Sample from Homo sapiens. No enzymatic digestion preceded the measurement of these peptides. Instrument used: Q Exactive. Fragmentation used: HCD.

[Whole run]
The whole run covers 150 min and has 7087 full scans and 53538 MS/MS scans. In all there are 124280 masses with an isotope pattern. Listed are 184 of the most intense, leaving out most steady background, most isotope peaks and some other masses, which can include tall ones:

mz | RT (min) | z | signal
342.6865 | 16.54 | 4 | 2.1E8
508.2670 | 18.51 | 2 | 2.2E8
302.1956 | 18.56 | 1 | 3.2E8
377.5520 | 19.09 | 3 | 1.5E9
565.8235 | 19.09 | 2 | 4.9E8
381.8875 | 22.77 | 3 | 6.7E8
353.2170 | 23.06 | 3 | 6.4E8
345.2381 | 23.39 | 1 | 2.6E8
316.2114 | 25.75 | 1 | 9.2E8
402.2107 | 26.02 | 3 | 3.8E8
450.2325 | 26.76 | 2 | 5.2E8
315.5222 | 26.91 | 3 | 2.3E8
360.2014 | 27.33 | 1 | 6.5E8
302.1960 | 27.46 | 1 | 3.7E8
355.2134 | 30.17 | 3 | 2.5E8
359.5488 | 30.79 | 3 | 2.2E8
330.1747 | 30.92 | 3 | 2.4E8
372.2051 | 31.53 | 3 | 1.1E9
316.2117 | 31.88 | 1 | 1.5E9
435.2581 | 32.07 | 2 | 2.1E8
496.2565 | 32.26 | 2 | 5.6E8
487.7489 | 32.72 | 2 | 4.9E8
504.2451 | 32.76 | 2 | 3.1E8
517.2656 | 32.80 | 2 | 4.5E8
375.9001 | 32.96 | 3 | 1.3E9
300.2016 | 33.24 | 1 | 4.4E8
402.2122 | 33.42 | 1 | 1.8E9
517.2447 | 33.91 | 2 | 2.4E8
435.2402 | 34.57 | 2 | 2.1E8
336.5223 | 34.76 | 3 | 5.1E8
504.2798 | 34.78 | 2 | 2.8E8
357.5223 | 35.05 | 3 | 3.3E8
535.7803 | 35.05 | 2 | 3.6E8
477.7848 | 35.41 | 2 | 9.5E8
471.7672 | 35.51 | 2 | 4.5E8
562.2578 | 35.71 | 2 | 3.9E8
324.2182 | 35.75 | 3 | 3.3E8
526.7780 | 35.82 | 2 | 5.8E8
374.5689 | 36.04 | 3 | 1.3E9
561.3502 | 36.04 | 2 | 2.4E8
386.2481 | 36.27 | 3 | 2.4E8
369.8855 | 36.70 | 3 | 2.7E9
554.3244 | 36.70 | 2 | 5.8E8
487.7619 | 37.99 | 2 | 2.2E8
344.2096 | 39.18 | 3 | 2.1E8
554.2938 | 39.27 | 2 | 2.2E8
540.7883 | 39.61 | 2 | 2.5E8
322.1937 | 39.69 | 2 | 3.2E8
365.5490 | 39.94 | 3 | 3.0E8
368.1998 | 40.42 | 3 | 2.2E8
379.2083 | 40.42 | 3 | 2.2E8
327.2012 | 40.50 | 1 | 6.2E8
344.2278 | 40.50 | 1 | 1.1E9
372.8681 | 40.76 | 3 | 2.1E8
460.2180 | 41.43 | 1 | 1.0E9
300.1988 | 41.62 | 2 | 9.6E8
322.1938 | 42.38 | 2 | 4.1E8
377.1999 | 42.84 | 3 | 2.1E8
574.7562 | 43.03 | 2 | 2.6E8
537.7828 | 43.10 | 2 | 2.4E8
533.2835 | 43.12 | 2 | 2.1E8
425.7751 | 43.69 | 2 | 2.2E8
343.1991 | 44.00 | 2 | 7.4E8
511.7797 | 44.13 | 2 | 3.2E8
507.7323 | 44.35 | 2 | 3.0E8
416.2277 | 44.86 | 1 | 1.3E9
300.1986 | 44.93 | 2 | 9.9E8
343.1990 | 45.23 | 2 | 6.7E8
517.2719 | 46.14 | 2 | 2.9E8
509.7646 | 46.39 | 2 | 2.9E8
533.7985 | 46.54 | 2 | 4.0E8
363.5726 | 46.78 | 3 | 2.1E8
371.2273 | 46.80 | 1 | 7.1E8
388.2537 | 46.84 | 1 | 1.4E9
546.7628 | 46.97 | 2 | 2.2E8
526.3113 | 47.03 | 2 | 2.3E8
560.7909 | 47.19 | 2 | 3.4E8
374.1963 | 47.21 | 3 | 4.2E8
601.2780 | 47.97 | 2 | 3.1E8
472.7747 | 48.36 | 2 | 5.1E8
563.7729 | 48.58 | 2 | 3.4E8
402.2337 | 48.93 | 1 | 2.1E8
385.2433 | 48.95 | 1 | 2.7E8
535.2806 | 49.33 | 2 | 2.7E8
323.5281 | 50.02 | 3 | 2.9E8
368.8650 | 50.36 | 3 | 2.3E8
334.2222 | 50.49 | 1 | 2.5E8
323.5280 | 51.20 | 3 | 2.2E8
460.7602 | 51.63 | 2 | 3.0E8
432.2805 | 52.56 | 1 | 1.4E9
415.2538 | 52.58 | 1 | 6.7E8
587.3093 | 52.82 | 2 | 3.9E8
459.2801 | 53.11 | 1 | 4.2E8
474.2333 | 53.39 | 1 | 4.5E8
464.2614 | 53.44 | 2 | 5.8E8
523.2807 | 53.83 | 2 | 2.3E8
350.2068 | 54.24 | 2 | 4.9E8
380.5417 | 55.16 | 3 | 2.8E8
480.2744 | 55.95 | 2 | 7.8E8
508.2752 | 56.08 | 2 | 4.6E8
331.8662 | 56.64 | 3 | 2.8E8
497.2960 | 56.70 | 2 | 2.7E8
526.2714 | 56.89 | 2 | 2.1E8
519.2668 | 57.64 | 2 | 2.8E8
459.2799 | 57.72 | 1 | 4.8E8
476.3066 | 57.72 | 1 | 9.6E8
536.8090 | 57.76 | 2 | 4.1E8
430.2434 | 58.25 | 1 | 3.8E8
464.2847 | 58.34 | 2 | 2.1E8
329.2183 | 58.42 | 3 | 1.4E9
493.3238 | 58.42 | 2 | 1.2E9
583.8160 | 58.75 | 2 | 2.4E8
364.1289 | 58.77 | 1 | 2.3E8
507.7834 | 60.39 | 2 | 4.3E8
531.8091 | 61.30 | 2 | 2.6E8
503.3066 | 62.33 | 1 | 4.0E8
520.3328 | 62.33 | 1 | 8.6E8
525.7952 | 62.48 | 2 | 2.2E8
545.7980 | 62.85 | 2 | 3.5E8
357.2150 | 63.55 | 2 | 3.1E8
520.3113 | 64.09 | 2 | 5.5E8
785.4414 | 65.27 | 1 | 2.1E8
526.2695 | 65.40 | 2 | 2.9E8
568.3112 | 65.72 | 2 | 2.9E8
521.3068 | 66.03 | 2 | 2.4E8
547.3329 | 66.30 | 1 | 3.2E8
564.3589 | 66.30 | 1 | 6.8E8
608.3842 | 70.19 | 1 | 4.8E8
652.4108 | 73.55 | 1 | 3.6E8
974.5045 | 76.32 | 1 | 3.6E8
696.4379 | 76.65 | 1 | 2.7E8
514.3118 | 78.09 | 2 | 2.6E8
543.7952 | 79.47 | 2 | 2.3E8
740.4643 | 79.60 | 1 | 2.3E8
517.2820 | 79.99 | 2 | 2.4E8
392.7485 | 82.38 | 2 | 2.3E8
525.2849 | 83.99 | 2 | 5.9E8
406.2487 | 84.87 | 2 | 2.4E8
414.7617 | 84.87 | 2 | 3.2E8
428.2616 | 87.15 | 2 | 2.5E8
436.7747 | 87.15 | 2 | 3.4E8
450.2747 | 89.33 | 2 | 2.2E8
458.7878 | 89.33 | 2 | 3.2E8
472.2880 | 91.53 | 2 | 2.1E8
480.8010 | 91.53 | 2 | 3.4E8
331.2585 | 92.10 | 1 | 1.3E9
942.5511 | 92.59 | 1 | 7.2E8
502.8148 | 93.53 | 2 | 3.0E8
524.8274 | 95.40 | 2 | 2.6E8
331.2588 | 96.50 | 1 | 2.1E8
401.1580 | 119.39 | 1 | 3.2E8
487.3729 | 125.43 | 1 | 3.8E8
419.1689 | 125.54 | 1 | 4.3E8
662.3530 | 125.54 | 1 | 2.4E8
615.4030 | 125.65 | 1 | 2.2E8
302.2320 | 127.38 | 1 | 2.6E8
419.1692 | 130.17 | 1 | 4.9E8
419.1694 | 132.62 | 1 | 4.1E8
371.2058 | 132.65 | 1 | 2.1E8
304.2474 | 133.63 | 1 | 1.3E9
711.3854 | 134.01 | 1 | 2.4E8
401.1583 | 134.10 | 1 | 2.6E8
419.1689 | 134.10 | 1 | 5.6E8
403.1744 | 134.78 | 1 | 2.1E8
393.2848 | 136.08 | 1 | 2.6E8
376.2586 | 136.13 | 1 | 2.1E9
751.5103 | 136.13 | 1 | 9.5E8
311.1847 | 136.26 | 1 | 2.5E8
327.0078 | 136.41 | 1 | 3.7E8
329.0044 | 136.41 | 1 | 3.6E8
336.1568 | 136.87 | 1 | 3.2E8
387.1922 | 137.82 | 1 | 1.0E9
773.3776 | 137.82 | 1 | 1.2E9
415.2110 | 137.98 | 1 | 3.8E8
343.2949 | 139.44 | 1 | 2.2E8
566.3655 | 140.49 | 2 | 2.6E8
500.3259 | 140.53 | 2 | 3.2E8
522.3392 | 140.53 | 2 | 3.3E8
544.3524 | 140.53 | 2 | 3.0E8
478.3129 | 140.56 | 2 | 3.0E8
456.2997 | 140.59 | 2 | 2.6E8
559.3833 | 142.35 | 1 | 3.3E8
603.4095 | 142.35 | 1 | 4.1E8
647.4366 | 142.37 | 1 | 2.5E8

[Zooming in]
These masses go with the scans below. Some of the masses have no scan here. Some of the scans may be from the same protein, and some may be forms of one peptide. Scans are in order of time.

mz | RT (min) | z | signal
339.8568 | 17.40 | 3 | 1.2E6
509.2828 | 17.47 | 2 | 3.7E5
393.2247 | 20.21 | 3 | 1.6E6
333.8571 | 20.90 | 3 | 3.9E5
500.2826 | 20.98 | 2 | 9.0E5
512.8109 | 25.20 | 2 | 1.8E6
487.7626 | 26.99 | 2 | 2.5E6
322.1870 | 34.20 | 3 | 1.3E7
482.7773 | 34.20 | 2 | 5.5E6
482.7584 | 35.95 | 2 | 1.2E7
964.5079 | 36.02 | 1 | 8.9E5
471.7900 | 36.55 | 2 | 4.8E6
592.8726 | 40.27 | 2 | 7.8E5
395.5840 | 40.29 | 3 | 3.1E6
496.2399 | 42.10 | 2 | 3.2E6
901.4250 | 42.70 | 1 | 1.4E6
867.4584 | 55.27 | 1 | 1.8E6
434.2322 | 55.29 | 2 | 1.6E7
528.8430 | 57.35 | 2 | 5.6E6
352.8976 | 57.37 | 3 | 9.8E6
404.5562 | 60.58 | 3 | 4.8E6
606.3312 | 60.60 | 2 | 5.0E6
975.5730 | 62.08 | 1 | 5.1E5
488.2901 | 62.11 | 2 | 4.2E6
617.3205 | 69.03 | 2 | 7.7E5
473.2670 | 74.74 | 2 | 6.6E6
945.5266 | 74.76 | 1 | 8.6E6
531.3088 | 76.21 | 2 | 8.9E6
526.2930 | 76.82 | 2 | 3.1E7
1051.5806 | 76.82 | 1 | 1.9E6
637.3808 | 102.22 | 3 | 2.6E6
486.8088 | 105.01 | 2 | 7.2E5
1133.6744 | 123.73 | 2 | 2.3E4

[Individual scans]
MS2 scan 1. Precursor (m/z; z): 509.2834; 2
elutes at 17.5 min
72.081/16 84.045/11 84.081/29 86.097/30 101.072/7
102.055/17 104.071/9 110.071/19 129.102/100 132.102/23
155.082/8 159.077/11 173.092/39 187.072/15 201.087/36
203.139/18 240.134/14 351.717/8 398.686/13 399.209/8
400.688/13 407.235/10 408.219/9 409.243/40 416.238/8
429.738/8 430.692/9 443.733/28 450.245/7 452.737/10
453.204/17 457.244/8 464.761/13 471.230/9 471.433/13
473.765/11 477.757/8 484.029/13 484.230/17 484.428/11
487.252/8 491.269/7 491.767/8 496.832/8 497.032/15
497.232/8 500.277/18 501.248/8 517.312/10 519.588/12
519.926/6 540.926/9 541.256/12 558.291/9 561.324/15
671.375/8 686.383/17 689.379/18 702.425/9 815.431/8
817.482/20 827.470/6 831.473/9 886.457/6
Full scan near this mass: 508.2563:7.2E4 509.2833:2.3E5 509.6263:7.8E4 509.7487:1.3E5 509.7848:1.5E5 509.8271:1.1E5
Ion assignments:
132.10	y1 +L
203.14	y2 +A
561.32	y5 +TKE
689.38	y6 +Q
817.48	y7 +K
409.24	y7^2
473.77	y8^2 +E
201.09	b2 +AE
457.24	b4 +KQ
558.29	b5 +T
686.38	b6 +K
815.43	b7 +E
408.22	b7^2
886.46	b8 +A
443.73	b8^2
671.38	y6-18
464.76	y8-18^2
541.26	b5-17
399.21	b7-18^2
173.09	a2
500.28	precursor-18^2
487.25	internal-EKQT
84.05	E-18 immonium
84.08	K-17 immonium
86.10	L/I immonium
101.07	Q immonium
102.06	E immonium
Proposed peptides:
1) AEKQTKEAL, 0.99

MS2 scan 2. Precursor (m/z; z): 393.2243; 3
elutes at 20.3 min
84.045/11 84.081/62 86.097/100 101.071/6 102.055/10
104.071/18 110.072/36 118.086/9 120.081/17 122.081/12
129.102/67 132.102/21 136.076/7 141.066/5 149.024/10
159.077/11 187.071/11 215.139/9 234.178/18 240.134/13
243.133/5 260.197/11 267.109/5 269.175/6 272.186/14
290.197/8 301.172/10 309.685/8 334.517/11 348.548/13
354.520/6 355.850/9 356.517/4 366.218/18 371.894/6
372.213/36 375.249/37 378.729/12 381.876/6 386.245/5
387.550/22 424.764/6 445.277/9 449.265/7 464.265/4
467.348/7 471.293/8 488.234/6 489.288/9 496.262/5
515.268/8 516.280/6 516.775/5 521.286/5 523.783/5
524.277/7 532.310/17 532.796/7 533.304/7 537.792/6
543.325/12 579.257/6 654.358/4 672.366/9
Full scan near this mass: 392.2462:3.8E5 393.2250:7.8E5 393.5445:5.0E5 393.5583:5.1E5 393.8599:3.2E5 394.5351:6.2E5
Ion assignments:
132.10	y1 +L
260.20	y2 +K
445.28	y4 +GQ
532.31	y5 +S
386.25	b3 +KEK
523.78	b9^2
516.28	y9-18^2
516.78	y9-17^2
240.13	b2-18
515.27	b4-18
371.89	precursor-64^3
387.55	precursor-17^3
84.05	E-18 immonium
84.08	K-17 immonium
86.10	L/I immonium
101.07	Q immonium
102.06	E immonium
Proposed peptides:
1) KEKM(+15.99)ISGQKL, 0.99

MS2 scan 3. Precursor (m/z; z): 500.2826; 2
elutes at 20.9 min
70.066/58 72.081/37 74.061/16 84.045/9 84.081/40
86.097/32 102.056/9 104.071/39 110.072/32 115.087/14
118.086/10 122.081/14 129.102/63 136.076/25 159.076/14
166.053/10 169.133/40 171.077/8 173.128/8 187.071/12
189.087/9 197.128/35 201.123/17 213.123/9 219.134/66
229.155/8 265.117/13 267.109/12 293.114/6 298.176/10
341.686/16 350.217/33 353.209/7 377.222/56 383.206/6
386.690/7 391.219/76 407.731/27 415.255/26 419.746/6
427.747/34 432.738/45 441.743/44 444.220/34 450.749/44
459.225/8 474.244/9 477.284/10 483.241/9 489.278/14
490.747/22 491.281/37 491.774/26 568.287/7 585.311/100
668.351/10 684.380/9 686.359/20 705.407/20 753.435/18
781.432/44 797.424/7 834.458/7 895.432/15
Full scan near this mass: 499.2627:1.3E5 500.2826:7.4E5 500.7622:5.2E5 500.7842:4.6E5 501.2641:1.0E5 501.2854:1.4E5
Ion assignments:
118.09	y1 +V
219.13	y2 +T
415.26	y4 +PV
585.31	b5
341.69	b6^2 +P
781.43	b7 +V
391.22	b7^2
441.74	b8^2 +T
201.12	y2-18
568.29	b5-17
432.74	b8-18^2
753.44	a7
491.28	precursor-18^2
491.77	precursor-17^2
298.18	internal-PVT
70.07	P immonium
72.08	V immonium
74.06	T immonium
84.05	E-18 immonium
84.08	K-17 immonium
102.06	E immonium
Proposed peptides:
1) RENGKPVTV, 0.95

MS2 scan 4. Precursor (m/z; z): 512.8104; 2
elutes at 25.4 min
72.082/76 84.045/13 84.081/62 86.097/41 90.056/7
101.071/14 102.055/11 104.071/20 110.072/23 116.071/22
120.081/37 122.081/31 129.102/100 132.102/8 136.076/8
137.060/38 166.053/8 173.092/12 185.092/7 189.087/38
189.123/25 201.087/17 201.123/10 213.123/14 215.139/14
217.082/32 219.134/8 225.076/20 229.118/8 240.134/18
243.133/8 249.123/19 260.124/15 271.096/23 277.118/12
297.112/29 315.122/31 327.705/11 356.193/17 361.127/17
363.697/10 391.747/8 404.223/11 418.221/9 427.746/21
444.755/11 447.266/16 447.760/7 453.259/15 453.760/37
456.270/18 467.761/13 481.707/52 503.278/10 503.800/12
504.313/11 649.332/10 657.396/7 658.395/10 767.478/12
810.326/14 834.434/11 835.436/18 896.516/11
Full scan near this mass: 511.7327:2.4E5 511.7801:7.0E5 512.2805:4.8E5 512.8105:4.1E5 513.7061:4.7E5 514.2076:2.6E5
Ion assignments:
132.10	y1 +L
219.13	y2 +S
356.19	y3 +H
767.48	y7
896.52	y8 +E
447.27	b8^2
201.12	y2-18
240.13	b2-18
84.05	E-18 immonium
84.08	K-17 immonium
86.10	L/I immonium
102.06	E immonium
110.07	H immonium
Proposed peptides:
1) KELGIKHSL, 0.55
2) KEAVIKHSL, 0.30

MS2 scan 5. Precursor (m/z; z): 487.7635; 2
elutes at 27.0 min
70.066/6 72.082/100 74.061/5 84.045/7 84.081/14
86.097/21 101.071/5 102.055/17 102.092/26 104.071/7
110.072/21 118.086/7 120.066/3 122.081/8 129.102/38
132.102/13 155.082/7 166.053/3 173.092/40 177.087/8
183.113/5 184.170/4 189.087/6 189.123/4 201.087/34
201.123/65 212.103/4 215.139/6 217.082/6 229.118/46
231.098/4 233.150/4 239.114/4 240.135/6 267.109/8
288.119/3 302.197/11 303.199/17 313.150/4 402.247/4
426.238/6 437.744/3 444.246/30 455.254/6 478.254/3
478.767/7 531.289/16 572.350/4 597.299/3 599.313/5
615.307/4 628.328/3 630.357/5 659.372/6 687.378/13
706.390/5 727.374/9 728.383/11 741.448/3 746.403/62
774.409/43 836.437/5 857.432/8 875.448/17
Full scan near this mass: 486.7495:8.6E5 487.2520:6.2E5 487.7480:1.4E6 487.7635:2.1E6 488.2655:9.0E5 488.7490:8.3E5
Ion assignments:
132.10	y1 +L
233.15	y2 +T
444.25	y4 +PN
659.37	y6 +SK
746.40	y7 +S
875.45	y8 +E
229.12	b2 +VE
628.33	b6
215.14	y2-18
426.24	y4-18
857.43	y8-18
201.12	a2
189.09	internal-ES-28
212.10	internal-PN
217.08	internal-ES
313.15	internal-PNT
70.07	P immonium
72.08	V immonium
74.06	T immonium
84.05	E-18 immonium
84.08	K-17 immonium
86.10	L/I immonium
102.06	E immonium
Proposed peptides:
1) VESSKPNTL, 0.99

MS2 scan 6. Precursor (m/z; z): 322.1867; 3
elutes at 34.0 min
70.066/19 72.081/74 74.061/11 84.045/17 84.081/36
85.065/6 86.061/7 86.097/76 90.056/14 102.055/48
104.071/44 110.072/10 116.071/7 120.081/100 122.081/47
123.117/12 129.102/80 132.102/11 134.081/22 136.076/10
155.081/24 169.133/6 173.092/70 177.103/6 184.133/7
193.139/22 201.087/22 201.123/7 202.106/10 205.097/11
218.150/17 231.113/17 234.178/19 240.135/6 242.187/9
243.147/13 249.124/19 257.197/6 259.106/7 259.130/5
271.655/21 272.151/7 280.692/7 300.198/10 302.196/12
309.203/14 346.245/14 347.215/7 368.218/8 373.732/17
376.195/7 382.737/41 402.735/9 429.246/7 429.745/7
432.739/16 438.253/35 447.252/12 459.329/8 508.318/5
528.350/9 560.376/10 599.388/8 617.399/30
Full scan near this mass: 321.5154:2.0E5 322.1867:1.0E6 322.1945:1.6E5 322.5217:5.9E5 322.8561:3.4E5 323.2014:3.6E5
Ion assignments:
90.06	y1 +A
218.15	y2 +K
346.25	y3 +K
459.33	y4 +L
560.38	y5 +T
280.69	y5^2
617.40	y6 +G
309.20	y6^2
382.74	y7^2 +F
201.09	b2 +AE
438.25	b8^2
201.12	y2-17
599.39	y6-18
300.20	y6-18^2
373.73	y7-18^2
429.25	b8-18^2
173.09	a2
177.10	internal-FG-28
205.10	internal-FG
242.19	internal-LK
257.20	internal-KK
74.06	T immonium
84.05	E-18 immonium
84.08	K-17 immonium
86.10	L/I immonium
102.06	E immonium
120.08	F immonium
429.75	b8-18^2 isotope
Proposed peptides:
1) AEFGTLKKA, 0.99

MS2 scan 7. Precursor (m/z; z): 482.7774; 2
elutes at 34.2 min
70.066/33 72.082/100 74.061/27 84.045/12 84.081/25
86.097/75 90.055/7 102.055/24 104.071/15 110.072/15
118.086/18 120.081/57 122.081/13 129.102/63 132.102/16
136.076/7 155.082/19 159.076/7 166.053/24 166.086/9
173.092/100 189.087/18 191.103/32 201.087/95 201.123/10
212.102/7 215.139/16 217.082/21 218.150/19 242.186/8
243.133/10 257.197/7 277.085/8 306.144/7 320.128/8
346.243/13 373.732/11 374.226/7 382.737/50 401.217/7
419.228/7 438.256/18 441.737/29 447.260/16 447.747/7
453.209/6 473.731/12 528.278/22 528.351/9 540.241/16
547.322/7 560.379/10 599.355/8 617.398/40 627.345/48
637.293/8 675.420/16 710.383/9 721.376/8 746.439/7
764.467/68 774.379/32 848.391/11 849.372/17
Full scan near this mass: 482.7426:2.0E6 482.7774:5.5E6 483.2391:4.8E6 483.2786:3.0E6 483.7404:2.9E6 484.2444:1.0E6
Same neutral mass as scan 6, in a different charge state and at about the same time. Shared peaks include that scan's b2, b8^2, y1, y2, y3, y5, y6 and y7^2.
Ion assignments:
90.06	y1 +A
218.15	y2 +K
346.24	y3 +K
560.38	y5 +TL
617.40	y6 +G
764.47	y7 +F
382.74	y7^2
447.26	y8^2 +E
201.09	b2 +AE
438.26	b8^2
201.12	y2-17
373.73	y7-18^2
374.23	y7-17^2
173.09	a2
159.08	internal-GT
215.14	internal-TL
242.19	internal-LK
257.20	internal-KK
306.14	internal-FGT
419.23	internal-FGTL
74.06	T immonium
84.05	E-18 immonium
84.08	K-17 immonium
86.10	L/I immonium
102.06	E immonium
120.08	F immonium
Proposed peptides:
1) AEFGTLKKA, 0.99
Probably co-isolated: SEVHSPPNV (2+), giving y1 118.09, b2 217.08, b4 453.21, b5 540.24, b6 637.29, b8 848.39

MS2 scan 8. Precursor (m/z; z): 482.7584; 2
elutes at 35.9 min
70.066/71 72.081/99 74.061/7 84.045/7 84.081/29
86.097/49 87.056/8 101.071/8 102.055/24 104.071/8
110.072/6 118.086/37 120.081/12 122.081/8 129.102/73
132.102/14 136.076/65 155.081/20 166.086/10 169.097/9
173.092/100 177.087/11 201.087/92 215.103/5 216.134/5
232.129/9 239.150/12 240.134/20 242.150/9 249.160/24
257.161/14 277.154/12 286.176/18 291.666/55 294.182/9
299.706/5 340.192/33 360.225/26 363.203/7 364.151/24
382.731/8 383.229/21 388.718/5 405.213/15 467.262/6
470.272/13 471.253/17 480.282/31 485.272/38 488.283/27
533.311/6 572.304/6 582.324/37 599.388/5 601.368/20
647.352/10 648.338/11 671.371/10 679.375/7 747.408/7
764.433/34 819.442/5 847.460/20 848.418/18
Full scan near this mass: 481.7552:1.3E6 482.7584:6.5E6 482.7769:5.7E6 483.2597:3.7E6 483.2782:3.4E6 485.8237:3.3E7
Ion assignments:
118.09	y1 +V
232.13	y2 +N
360.23	y3 +K
488.28	y4 +Q
601.37	y5 +I
764.43	y6 +Y
201.09	b2 +AE
364.15	b3 +Y
215.10	y2-17
470.27	y4-18
471.25	y4-17
747.41	y6-17
173.09	a2
242.15	internal-IQ
249.16	internal-YI-28
257.16	internal-QK
277.15	internal-YI
405.21	internal-YIQ
533.31	internal-YIQK
72.08	V immonium
84.05	E-18 immonium
84.08	K-17 immonium
86.10	L/I immonium
87.06	N immonium
101.07	Q immonium
102.06	E immonium
136.08	Y immonium
Proposed peptides:
1) AEYIQKNV, 0.99
Probably co-isolated: KEQVPPPAV (2+), giving y3 286.18, y4 383.23, y5 480.28, b4 485.27, b5 582.32, b6 679.38

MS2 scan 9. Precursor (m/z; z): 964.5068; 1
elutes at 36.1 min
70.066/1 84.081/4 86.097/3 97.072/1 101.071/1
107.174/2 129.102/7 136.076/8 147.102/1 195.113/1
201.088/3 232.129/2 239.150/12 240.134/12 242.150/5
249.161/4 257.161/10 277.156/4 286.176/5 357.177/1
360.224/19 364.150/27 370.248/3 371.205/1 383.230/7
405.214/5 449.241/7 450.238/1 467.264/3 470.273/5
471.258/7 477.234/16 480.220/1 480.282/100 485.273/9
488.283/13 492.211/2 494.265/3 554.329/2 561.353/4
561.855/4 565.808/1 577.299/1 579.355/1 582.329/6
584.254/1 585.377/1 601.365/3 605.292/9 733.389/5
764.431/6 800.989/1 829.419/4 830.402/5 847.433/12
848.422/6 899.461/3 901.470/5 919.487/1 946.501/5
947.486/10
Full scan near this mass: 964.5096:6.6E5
The same neutral mass as scan 8, at another charge and at about the same time. Recurring here: that scan's b2, b3, y2, y3, y4, y5 and y6.
Ion assignments:
232.13	y2 +NV
360.22	y3 +K
488.28	y4 +Q
601.37	y5 +I
764.43	y6 +Y
201.09	b2 +AE
364.15	b3 +Y
477.23	b4 +I
605.29	b5 +Q
733.39	b6 +K
847.43	b7 +N
470.27	y4-18
471.26	y4-17
829.42	b7-18
830.40	b7-17
449.24	a4
577.30	a5
946.50	precursor-18
947.49	precursor-17
370.25	internal-IQK
371.21	internal-QKN
405.21	internal-YIQ
84.08	K-17 immonium
86.10	L/I immonium
101.07	Q immonium
136.08	Y immonium
Proposed peptides:
1) AEYIQKNV, 0.99

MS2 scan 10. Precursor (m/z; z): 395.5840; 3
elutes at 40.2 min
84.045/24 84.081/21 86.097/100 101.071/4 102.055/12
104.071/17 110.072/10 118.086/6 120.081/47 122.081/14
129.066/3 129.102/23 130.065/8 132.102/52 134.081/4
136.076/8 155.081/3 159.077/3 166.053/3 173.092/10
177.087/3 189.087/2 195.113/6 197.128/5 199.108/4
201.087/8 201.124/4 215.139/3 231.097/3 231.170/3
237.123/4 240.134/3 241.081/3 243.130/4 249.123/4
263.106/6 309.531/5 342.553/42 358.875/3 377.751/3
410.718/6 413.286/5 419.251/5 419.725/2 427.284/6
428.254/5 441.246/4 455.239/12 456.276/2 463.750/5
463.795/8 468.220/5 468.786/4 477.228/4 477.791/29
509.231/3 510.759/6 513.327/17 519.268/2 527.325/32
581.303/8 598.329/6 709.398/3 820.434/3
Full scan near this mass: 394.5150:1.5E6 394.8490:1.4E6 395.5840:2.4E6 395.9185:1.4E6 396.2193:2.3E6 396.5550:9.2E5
Ion assignments:
132.10	y1 +L
231.17	y2 +V
201.09	b2 +AE
428.25	b7^2
477.79	b8^2 +V
527.33	b9^2 +V
419.25	b7-18^2
468.79	b8-18^2
173.09	a2
84.05	E-18 immonium
84.08	K-17 immonium
86.10	L/I immonium
102.06	E immonium
Proposed peptides:
1) AEKRLKEVVL, 0.90

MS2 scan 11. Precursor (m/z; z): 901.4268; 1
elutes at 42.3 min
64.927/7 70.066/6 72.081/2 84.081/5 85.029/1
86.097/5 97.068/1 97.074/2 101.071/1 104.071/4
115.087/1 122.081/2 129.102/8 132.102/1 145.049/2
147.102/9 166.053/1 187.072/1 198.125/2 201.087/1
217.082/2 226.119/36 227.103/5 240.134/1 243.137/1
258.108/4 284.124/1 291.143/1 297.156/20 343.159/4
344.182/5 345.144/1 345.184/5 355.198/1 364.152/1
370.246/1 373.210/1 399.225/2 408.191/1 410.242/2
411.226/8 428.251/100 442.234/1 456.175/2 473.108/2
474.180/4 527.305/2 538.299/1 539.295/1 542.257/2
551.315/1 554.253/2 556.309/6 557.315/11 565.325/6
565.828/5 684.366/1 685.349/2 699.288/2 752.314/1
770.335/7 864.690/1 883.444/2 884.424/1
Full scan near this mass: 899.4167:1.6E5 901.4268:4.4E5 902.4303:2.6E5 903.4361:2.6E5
Ion assignments:
132.10	y1 +L
428.25	y4 +QPA
556.31	y5 +Q
685.35	y6 +E
217.08	b2 +SE
474.18	b4 +EQ
699.29	b6 +QP
770.34	b7 +A
410.24	y4-18
411.23	y4-17
456.18	b4-18
752.31	b7-18
198.13	internal-QP-28
226.12	internal-QP
258.11	internal-EQ
297.16	internal-QPA
70.07	P immonium
86.10	L/I immonium
101.07	Q immonium
Proposed peptides:
1) SEEQQPAL, 0.90
2) SEEQPQAL, 0.05

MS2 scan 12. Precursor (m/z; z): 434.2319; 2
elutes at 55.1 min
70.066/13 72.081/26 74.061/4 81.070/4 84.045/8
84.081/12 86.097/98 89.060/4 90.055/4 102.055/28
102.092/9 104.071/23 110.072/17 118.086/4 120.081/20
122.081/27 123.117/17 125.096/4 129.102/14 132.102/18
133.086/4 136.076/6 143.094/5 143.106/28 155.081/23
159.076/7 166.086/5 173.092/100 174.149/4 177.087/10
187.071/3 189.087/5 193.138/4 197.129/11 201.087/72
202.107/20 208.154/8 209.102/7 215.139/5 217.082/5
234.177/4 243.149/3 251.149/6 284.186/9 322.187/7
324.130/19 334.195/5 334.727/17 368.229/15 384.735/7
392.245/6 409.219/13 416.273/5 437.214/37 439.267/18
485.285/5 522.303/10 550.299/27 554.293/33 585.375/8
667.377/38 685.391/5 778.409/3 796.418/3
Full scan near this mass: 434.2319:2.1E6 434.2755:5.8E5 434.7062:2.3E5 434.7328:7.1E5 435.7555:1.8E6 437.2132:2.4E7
Ion assignments:
118.09	y1 +V
368.23	y3 +HL
439.27	y4 +A
554.29	y5 +D
667.38	y6 +I
334.20	y6^2
796.42	y7 +E
201.09	b2 +AE
778.41	y7-18
173.09	a2
159.08	internal-DA-28
187.07	internal-DA
209.10	internal-AH
251.15	internal-HL
322.19	internal-AHL
324.13	internal-DAH
437.21	internal-IDAH
72.08	V immonium
84.05	E-18 immonium
86.10	L/I immonium
102.06	E immonium
110.07	H immonium
Proposed peptides:
1) AEIDAHLV, 0.99

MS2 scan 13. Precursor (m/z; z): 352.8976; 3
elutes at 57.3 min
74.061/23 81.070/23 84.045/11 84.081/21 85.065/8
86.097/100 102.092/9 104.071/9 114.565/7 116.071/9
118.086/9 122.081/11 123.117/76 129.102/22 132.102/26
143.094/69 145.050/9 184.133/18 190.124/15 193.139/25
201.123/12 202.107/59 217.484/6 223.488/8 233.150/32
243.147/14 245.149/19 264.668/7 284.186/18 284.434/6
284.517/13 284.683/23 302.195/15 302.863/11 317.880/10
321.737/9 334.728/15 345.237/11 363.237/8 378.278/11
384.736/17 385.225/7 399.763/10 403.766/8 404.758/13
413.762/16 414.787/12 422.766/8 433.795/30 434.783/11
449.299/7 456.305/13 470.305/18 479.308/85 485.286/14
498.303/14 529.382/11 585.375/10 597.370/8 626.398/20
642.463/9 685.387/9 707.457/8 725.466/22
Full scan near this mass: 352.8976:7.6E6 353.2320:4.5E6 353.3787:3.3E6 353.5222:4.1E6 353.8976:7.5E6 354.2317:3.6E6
Ion assignments:
132.10	y1 +L
233.15	y2 +T
414.79	y7^2
479.31	y8^2 +E
498.30	b4
597.37	b5 +V
725.47	b6 +K
363.24	b6^2
470.31	y8-18^2
707.46	b6-18
403.77	b7-18^2
201.12	a2
74.06	T immonium
84.05	E-18 immonium
84.08	K-17 immonium
86.10	L/I immonium
Proposed peptides:
1) VERLVKVTL, 0.99

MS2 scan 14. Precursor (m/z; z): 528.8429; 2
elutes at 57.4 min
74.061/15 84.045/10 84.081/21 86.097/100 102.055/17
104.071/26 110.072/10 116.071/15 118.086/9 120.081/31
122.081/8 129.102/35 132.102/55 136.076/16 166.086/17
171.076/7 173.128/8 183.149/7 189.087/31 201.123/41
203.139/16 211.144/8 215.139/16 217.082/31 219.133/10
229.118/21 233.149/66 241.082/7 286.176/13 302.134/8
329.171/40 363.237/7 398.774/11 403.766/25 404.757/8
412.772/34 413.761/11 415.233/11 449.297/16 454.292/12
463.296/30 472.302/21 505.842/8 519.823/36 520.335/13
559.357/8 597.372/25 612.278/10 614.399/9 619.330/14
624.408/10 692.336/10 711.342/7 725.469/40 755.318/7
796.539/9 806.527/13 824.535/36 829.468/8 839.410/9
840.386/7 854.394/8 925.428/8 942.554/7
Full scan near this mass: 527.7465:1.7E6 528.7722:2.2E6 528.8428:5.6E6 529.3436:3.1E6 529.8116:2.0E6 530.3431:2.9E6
Same neutral mass as scan 13, at another charge and at about the same time. Recurring here: that scan's b5, b6, b6^2, y1 and y2.
Ion assignments:
132.10	y1 +L
233.15	y2 +T
229.12	b2 +VE
597.37	b5 +RLV
725.47	b6 +K
363.24	b6^2
824.54	b7 +V
412.77	b7^2
463.30	b8^2 +T
215.14	y2-18
806.53	b7-18
403.77	b7-18^2
454.29	b8-18^2
201.12	a2
796.54	a7
520.34	precursor-17^2
74.06	T immonium
84.05	E-18 immonium
84.08	K-17 immonium
86.10	L/I immonium
102.06	E immonium
Proposed peptides:
1) VERLVKVTL, 0.99

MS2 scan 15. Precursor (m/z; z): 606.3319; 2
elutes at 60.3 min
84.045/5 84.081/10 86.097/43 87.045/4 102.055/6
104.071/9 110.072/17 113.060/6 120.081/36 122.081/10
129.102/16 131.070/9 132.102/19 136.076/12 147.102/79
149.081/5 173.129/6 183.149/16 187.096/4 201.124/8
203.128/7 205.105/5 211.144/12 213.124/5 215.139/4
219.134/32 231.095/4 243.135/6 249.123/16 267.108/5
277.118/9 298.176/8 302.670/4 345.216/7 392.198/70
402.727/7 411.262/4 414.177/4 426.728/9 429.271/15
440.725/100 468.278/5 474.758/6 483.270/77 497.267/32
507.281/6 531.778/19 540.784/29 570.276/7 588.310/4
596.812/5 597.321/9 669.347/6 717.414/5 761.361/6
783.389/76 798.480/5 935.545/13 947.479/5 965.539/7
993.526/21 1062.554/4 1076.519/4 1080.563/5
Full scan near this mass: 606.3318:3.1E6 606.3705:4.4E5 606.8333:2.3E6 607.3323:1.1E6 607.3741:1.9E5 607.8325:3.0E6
Ion assignments:
132.10	y1 +L
219.13	y2 +S
429.27	y4 +PL
798.48	y7 +RVN
935.55	y8 +H
468.28	y8^2
277.12	b2 +FE
414.18	b3 +H
570.28	b4 +R
669.35	b5 +V
783.39	b6 +N
392.20	b6^2
440.73	b7^2 +P
993.53	b8 +L
497.27	b8^2
1080.56	b9 +S
540.78	b9^2
201.12	y2-18
411.26	y4-18
1062.55	b9-18
531.78	b9-18^2
249.12	a2
597.32	precursor-18^2
183.15	internal-PL-28
211.14	internal-PL
267.11	internal-EH
298.18	internal-PLS
507.28	internal-HRVN
84.05	E-18 immonium
86.10	L/I immonium
102.06	E immonium
110.07	H immonium
120.08	F immonium
Proposed peptides:
1) FEHRVNPLSL, 0.99

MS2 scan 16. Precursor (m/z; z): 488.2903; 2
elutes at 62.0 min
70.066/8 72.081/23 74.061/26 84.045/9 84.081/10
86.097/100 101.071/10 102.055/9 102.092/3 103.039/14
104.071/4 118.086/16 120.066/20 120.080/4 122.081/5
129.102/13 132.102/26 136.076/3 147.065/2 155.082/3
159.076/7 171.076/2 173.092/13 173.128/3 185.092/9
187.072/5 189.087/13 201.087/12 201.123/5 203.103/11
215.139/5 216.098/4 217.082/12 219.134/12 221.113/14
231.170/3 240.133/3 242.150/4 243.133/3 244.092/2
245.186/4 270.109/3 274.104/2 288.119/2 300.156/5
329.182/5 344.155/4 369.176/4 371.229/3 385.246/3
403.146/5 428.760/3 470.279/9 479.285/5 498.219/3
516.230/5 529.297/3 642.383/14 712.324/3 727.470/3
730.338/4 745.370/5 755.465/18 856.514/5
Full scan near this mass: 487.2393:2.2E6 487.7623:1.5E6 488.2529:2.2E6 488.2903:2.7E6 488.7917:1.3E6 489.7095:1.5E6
Ion assignments:
120.07	y1 +T
221.11	y2 +T
371.23	b3 +KEL
529.30	b5 +TG
642.38	b6 +L
755.47	b7 +L
856.51	b8 +T
428.76	b8^2
102.06	y1-18
203.10	y2-18
240.13	b2-18
727.47	a7
479.29	precursor-18^2
385.25	internal-LTGL
74.06	T immonium
84.05	E-18 immonium
84.08	K-17 immonium
86.10	L/I immonium
Proposed peptides:
1) KELTGLLTT, 0.99

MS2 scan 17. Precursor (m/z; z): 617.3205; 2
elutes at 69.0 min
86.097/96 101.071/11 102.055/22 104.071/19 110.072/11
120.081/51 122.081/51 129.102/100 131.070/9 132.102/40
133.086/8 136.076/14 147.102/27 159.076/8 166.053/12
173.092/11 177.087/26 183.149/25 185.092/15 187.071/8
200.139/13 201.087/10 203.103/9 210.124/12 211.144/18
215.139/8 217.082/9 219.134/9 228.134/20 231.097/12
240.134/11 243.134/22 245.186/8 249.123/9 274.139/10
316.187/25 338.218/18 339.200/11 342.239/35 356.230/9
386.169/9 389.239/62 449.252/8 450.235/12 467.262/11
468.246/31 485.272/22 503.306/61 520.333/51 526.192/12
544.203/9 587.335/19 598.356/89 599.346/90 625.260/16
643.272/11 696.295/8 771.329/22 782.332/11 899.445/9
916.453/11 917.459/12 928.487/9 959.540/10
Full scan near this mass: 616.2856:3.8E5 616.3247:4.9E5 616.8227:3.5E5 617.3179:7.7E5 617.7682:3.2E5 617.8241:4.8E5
Ion assignments: no assignments
Proposed peptides: unknown

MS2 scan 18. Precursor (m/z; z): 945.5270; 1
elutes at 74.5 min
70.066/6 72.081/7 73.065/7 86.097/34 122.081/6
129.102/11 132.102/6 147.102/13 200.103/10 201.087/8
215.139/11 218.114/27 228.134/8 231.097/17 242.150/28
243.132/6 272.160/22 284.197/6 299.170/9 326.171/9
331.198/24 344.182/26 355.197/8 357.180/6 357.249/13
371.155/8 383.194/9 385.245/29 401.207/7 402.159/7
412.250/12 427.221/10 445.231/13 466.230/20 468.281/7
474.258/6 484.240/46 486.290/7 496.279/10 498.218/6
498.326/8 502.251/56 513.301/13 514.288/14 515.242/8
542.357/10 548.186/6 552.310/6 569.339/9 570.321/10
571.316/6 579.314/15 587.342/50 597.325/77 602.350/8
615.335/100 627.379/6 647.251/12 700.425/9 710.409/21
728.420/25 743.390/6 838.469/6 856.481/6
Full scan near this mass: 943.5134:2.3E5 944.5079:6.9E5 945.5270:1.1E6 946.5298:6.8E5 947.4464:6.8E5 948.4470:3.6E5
Ion assignments:
218.11	y2 +QA
331.20	y3 +I
602.35	y6 +TGI
231.10	b2 +TE
344.18	b3 +L
445.23	b4 +T
502.25	b5 +G
615.34	b6 +I
728.42	b7 +I
856.48	b8 +Q
200.10	y2-18
427.22	b4-18
484.24	b5-18
597.33	b6-18
710.41	b7-18
838.47	b8-18
474.26	a5
587.34	a6
700.43	a7
215.14	internal-LT
242.15	internal-IQ
243.13	internal-EL
272.16	internal-LTG
284.20	internal-GII
385.25	internal-LTGI
86.10	L/I immonium
Proposed peptides:
1) TELTGIIQA, 0.99

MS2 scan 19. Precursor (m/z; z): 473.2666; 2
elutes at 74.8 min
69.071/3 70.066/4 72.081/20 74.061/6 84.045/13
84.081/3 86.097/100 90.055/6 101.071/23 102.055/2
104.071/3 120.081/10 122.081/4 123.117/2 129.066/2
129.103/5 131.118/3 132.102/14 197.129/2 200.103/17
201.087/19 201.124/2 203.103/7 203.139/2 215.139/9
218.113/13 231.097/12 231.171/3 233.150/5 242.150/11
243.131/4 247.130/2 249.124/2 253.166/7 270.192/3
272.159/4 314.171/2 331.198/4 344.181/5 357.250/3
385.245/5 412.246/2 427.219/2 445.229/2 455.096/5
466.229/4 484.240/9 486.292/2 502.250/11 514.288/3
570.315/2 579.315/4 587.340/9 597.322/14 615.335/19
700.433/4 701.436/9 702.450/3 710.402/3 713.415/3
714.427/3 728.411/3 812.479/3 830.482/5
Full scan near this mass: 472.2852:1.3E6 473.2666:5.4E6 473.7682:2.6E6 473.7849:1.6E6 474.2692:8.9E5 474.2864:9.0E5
The same neutral mass as scan 18, at another charge and at about the same time. Shared peaks include scan 18's b2, b3, b4, b5, b6, y2 and y3.
Ion assignments:
90.06	y1 +A
218.11	y2 +Q
331.20	y3 +I
231.10	b2 +TE
344.18	b3 +L
445.23	b4 +T
502.25	b5 +G
615.34	b6 +I
200.10	y2-18
201.09	y2-17
314.17	y3-17
427.22	b4-18
484.24	b5-18
597.32	b6-18
710.40	b7-18
74.06	a1
203.10	a2
587.34	a6
197.13	internal-LT-18
215.14	internal-LT
242.15	internal-IQ
272.16	internal-LTG
385.25	internal-LTGI
84.05	E-18 immonium
86.10	L/I immonium
101.07	Q immonium
102.06	E immonium
Proposed peptides:
1) TELTGIIQA, 0.99

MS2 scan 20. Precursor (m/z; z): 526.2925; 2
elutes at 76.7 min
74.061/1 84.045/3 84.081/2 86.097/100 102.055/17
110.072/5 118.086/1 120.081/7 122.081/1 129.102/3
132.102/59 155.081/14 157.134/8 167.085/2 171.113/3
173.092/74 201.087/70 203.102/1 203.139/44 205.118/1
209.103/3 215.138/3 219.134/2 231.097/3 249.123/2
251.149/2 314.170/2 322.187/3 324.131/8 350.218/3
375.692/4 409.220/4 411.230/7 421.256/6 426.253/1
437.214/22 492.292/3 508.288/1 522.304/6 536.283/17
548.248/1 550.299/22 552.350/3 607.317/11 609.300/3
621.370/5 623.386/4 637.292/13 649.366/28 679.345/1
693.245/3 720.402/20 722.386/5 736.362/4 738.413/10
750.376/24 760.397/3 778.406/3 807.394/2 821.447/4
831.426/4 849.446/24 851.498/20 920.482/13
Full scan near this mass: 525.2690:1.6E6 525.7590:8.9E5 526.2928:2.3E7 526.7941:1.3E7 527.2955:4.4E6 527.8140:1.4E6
Compared with scan 12, the neutral mass is about 184.12 Da heavier. Recurring here: scan 12's b2. Shifted by that mass, divided by the ion's charge: that scan's y3 to 552.35 (y5 here), y4 to 623.39 (y6 here), y5 to 738.41 (y7 here), y6 to 851.50 (y8 here), y6^2 to 426.25 (y8^2 here).
Ion assignments:
132.10	y1 +L
203.14	y2 +A
552.35	y5 +HLV
623.39	y6 +A
738.41	y7 +D
851.50	y8 +I
426.25	y8^2
201.09	b2 +AE
314.17	b3 +I
637.29	b6 +DAH
750.38	b7 +L
375.69	b7^2
849.45	b8 +V
920.48	b9 +A
720.40	y7-18
173.09	a2
609.30	a6
722.39	a7
821.45	a8
171.11	internal-VA
209.10	internal-AH
251.15	internal-HL
322.19	internal-AHL
324.13	internal-DAH
350.22	internal-HLV
421.26	internal-AHLV
437.21	internal-IDAH
84.05	E-18 immonium
86.10	L/I immonium
102.06	E immonium
110.07	H immonium
Proposed peptides:
1) AEIDAHLVAL, 0.99

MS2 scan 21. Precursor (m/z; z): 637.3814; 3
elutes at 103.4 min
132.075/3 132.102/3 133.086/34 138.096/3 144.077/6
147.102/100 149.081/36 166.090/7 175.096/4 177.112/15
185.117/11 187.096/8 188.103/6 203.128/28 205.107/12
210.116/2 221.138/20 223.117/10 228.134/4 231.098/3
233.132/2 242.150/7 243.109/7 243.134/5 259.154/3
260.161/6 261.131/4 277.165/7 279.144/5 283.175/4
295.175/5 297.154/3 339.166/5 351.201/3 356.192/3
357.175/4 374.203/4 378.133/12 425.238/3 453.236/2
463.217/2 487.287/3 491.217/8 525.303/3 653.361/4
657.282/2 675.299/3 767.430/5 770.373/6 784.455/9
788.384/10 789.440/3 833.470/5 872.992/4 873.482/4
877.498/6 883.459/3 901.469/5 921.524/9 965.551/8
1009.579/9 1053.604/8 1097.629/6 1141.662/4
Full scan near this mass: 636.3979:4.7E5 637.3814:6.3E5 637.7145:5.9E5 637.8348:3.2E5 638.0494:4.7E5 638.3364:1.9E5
Ion assignments: no assignments
Proposed peptides: unidentified
Several fragments fit a peptide of similar m/z: TEM(+15.99)LPSILNQL (2+), giving y1 132.10, b2 231.10, y2 260.16, y3 374.20, b3 378.13, y4 487.29, b4 491.22, b6 675.30, y7 784.46, b7 788.38, b8 901.47

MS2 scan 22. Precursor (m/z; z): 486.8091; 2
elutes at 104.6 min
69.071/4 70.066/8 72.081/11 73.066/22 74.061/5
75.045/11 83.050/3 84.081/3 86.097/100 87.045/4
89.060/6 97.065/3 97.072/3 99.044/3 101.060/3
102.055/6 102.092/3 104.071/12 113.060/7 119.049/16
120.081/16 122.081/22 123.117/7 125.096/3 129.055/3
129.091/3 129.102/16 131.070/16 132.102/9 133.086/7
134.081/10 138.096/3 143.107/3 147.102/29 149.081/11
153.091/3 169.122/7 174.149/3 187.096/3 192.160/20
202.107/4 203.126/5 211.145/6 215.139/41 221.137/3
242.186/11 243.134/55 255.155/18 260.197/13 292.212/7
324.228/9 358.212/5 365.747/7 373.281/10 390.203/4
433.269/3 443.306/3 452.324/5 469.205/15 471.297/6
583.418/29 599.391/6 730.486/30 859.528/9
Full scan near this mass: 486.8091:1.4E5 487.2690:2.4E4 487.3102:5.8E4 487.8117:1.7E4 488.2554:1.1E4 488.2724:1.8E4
Ion assignments:
132.10	y1 +L
260.20	y2 +K
373.28	y3 +L
583.42	y5 +PI
292.21	y5^2
730.49	y6 +F
365.75	y6^2
859.53	y7 +E
243.13	b2 +IE
390.20	b3 +F
242.19	y2-18
215.14	a2
211.15	internal-PI
324.23	internal-PIL
358.21	internal-FPI
452.32	internal-PILK
471.30	internal-FPIL
70.07	P immonium
84.08	K-17 immonium
86.10	L/I immonium
102.06	E immonium
120.08	F immonium
Proposed peptides:
1) IEFPILKL, 0.99

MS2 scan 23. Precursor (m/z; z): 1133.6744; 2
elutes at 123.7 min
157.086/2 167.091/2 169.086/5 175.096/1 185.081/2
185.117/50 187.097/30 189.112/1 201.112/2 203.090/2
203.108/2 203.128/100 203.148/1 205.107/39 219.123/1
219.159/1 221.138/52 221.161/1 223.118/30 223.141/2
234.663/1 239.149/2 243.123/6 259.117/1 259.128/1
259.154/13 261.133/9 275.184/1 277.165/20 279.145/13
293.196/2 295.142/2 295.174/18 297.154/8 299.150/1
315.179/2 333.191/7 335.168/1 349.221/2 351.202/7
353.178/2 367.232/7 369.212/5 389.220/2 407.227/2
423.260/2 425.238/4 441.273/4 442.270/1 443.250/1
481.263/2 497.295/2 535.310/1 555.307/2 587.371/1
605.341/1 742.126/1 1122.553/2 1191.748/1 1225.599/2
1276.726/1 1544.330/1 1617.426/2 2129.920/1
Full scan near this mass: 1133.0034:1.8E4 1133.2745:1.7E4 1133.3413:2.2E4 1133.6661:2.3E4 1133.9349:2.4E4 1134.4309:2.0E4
Ion assignments: no assignments
Proposed peptides: unidentified

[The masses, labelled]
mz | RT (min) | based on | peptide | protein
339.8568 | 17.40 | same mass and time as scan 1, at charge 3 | AEKQTKEAL | ABCF1
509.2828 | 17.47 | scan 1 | AEKQTKEAL | ABCF1
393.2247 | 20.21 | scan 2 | KEKM(+15.99)ISGQKL | KIF23
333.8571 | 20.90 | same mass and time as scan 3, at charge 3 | RENGKPVTV | MOSPD2
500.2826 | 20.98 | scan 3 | RENGKPVTV | MOSPD2
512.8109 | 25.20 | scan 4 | KELGIKHSL (uncertain) | PPFIBP1, if the peptide is right
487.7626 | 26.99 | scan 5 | VESSKPNTL | MOSPD2
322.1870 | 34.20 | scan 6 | AEFGTLKKA | ALYREF
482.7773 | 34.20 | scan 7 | AEFGTLKKA | ALYREF
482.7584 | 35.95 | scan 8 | AEYIQKNV | PSMB2
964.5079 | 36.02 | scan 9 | AEYIQKNV | PSMB2
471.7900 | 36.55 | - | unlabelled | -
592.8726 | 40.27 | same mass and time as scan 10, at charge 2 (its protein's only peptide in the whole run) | AEKRLKEVVL | MYH14 (rests on one peptide)
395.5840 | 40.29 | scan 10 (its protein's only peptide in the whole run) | AEKRLKEVVL | MYH14 (rests on one peptide)
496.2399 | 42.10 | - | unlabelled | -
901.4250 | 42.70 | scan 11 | SEEQQPAL | ABCF1
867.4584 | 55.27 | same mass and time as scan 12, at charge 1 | AEIDAHLV | PSMA6
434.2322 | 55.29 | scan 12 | AEIDAHLV | PSMA6
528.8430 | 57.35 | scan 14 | VERLVKVTL | XPO6
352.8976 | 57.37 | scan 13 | VERLVKVTL | XPO6
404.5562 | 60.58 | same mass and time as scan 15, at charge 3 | FEHRVNPLSL | PSMD13
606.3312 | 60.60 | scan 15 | FEHRVNPLSL | PSMD13
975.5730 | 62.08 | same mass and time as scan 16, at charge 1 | KELTGLLTT | KANSL3
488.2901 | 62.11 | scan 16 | KELTGLLTT | KANSL3
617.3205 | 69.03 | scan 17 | unlabelled | -
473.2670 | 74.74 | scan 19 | TELTGIIQA | ERI3
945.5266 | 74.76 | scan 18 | TELTGIIQA | ERI3
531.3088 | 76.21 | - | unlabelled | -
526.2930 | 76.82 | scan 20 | AEIDAHLVAL | PSMA6
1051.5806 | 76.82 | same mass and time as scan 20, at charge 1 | AEIDAHLVAL | PSMA6
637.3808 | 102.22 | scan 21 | unlabelled | -
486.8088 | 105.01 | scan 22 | IEFPILKL | ERI3
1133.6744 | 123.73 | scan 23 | unlabelled | -

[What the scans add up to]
- Scans 1 and 11: 2 peptides of ATP-binding cassette sub-family F member 1 (ABCF1, Q8NE71). These scans cover residues 166-173 and 571-579 of its 845 residues.
- Scans 3 and 5: 2 peptides of Motile sperm domain-containing protein 2 (MOSPD2, Q8NHP6). These scans cover residues 139-147 and 445-453 of its 518 residues.
- Scans 12 and 20: 2 peptides of Proteasome subunit alpha type-6 (PSMA6, P60900). These scans cover residues 233-242 of its 246 residues.
- Scans 18, 19 and 22: 2 peptides of ERI1 exoribonuclease 3 (ERI3, O43414). These scans cover residues 166-173 and 201-209 of its 337 residues.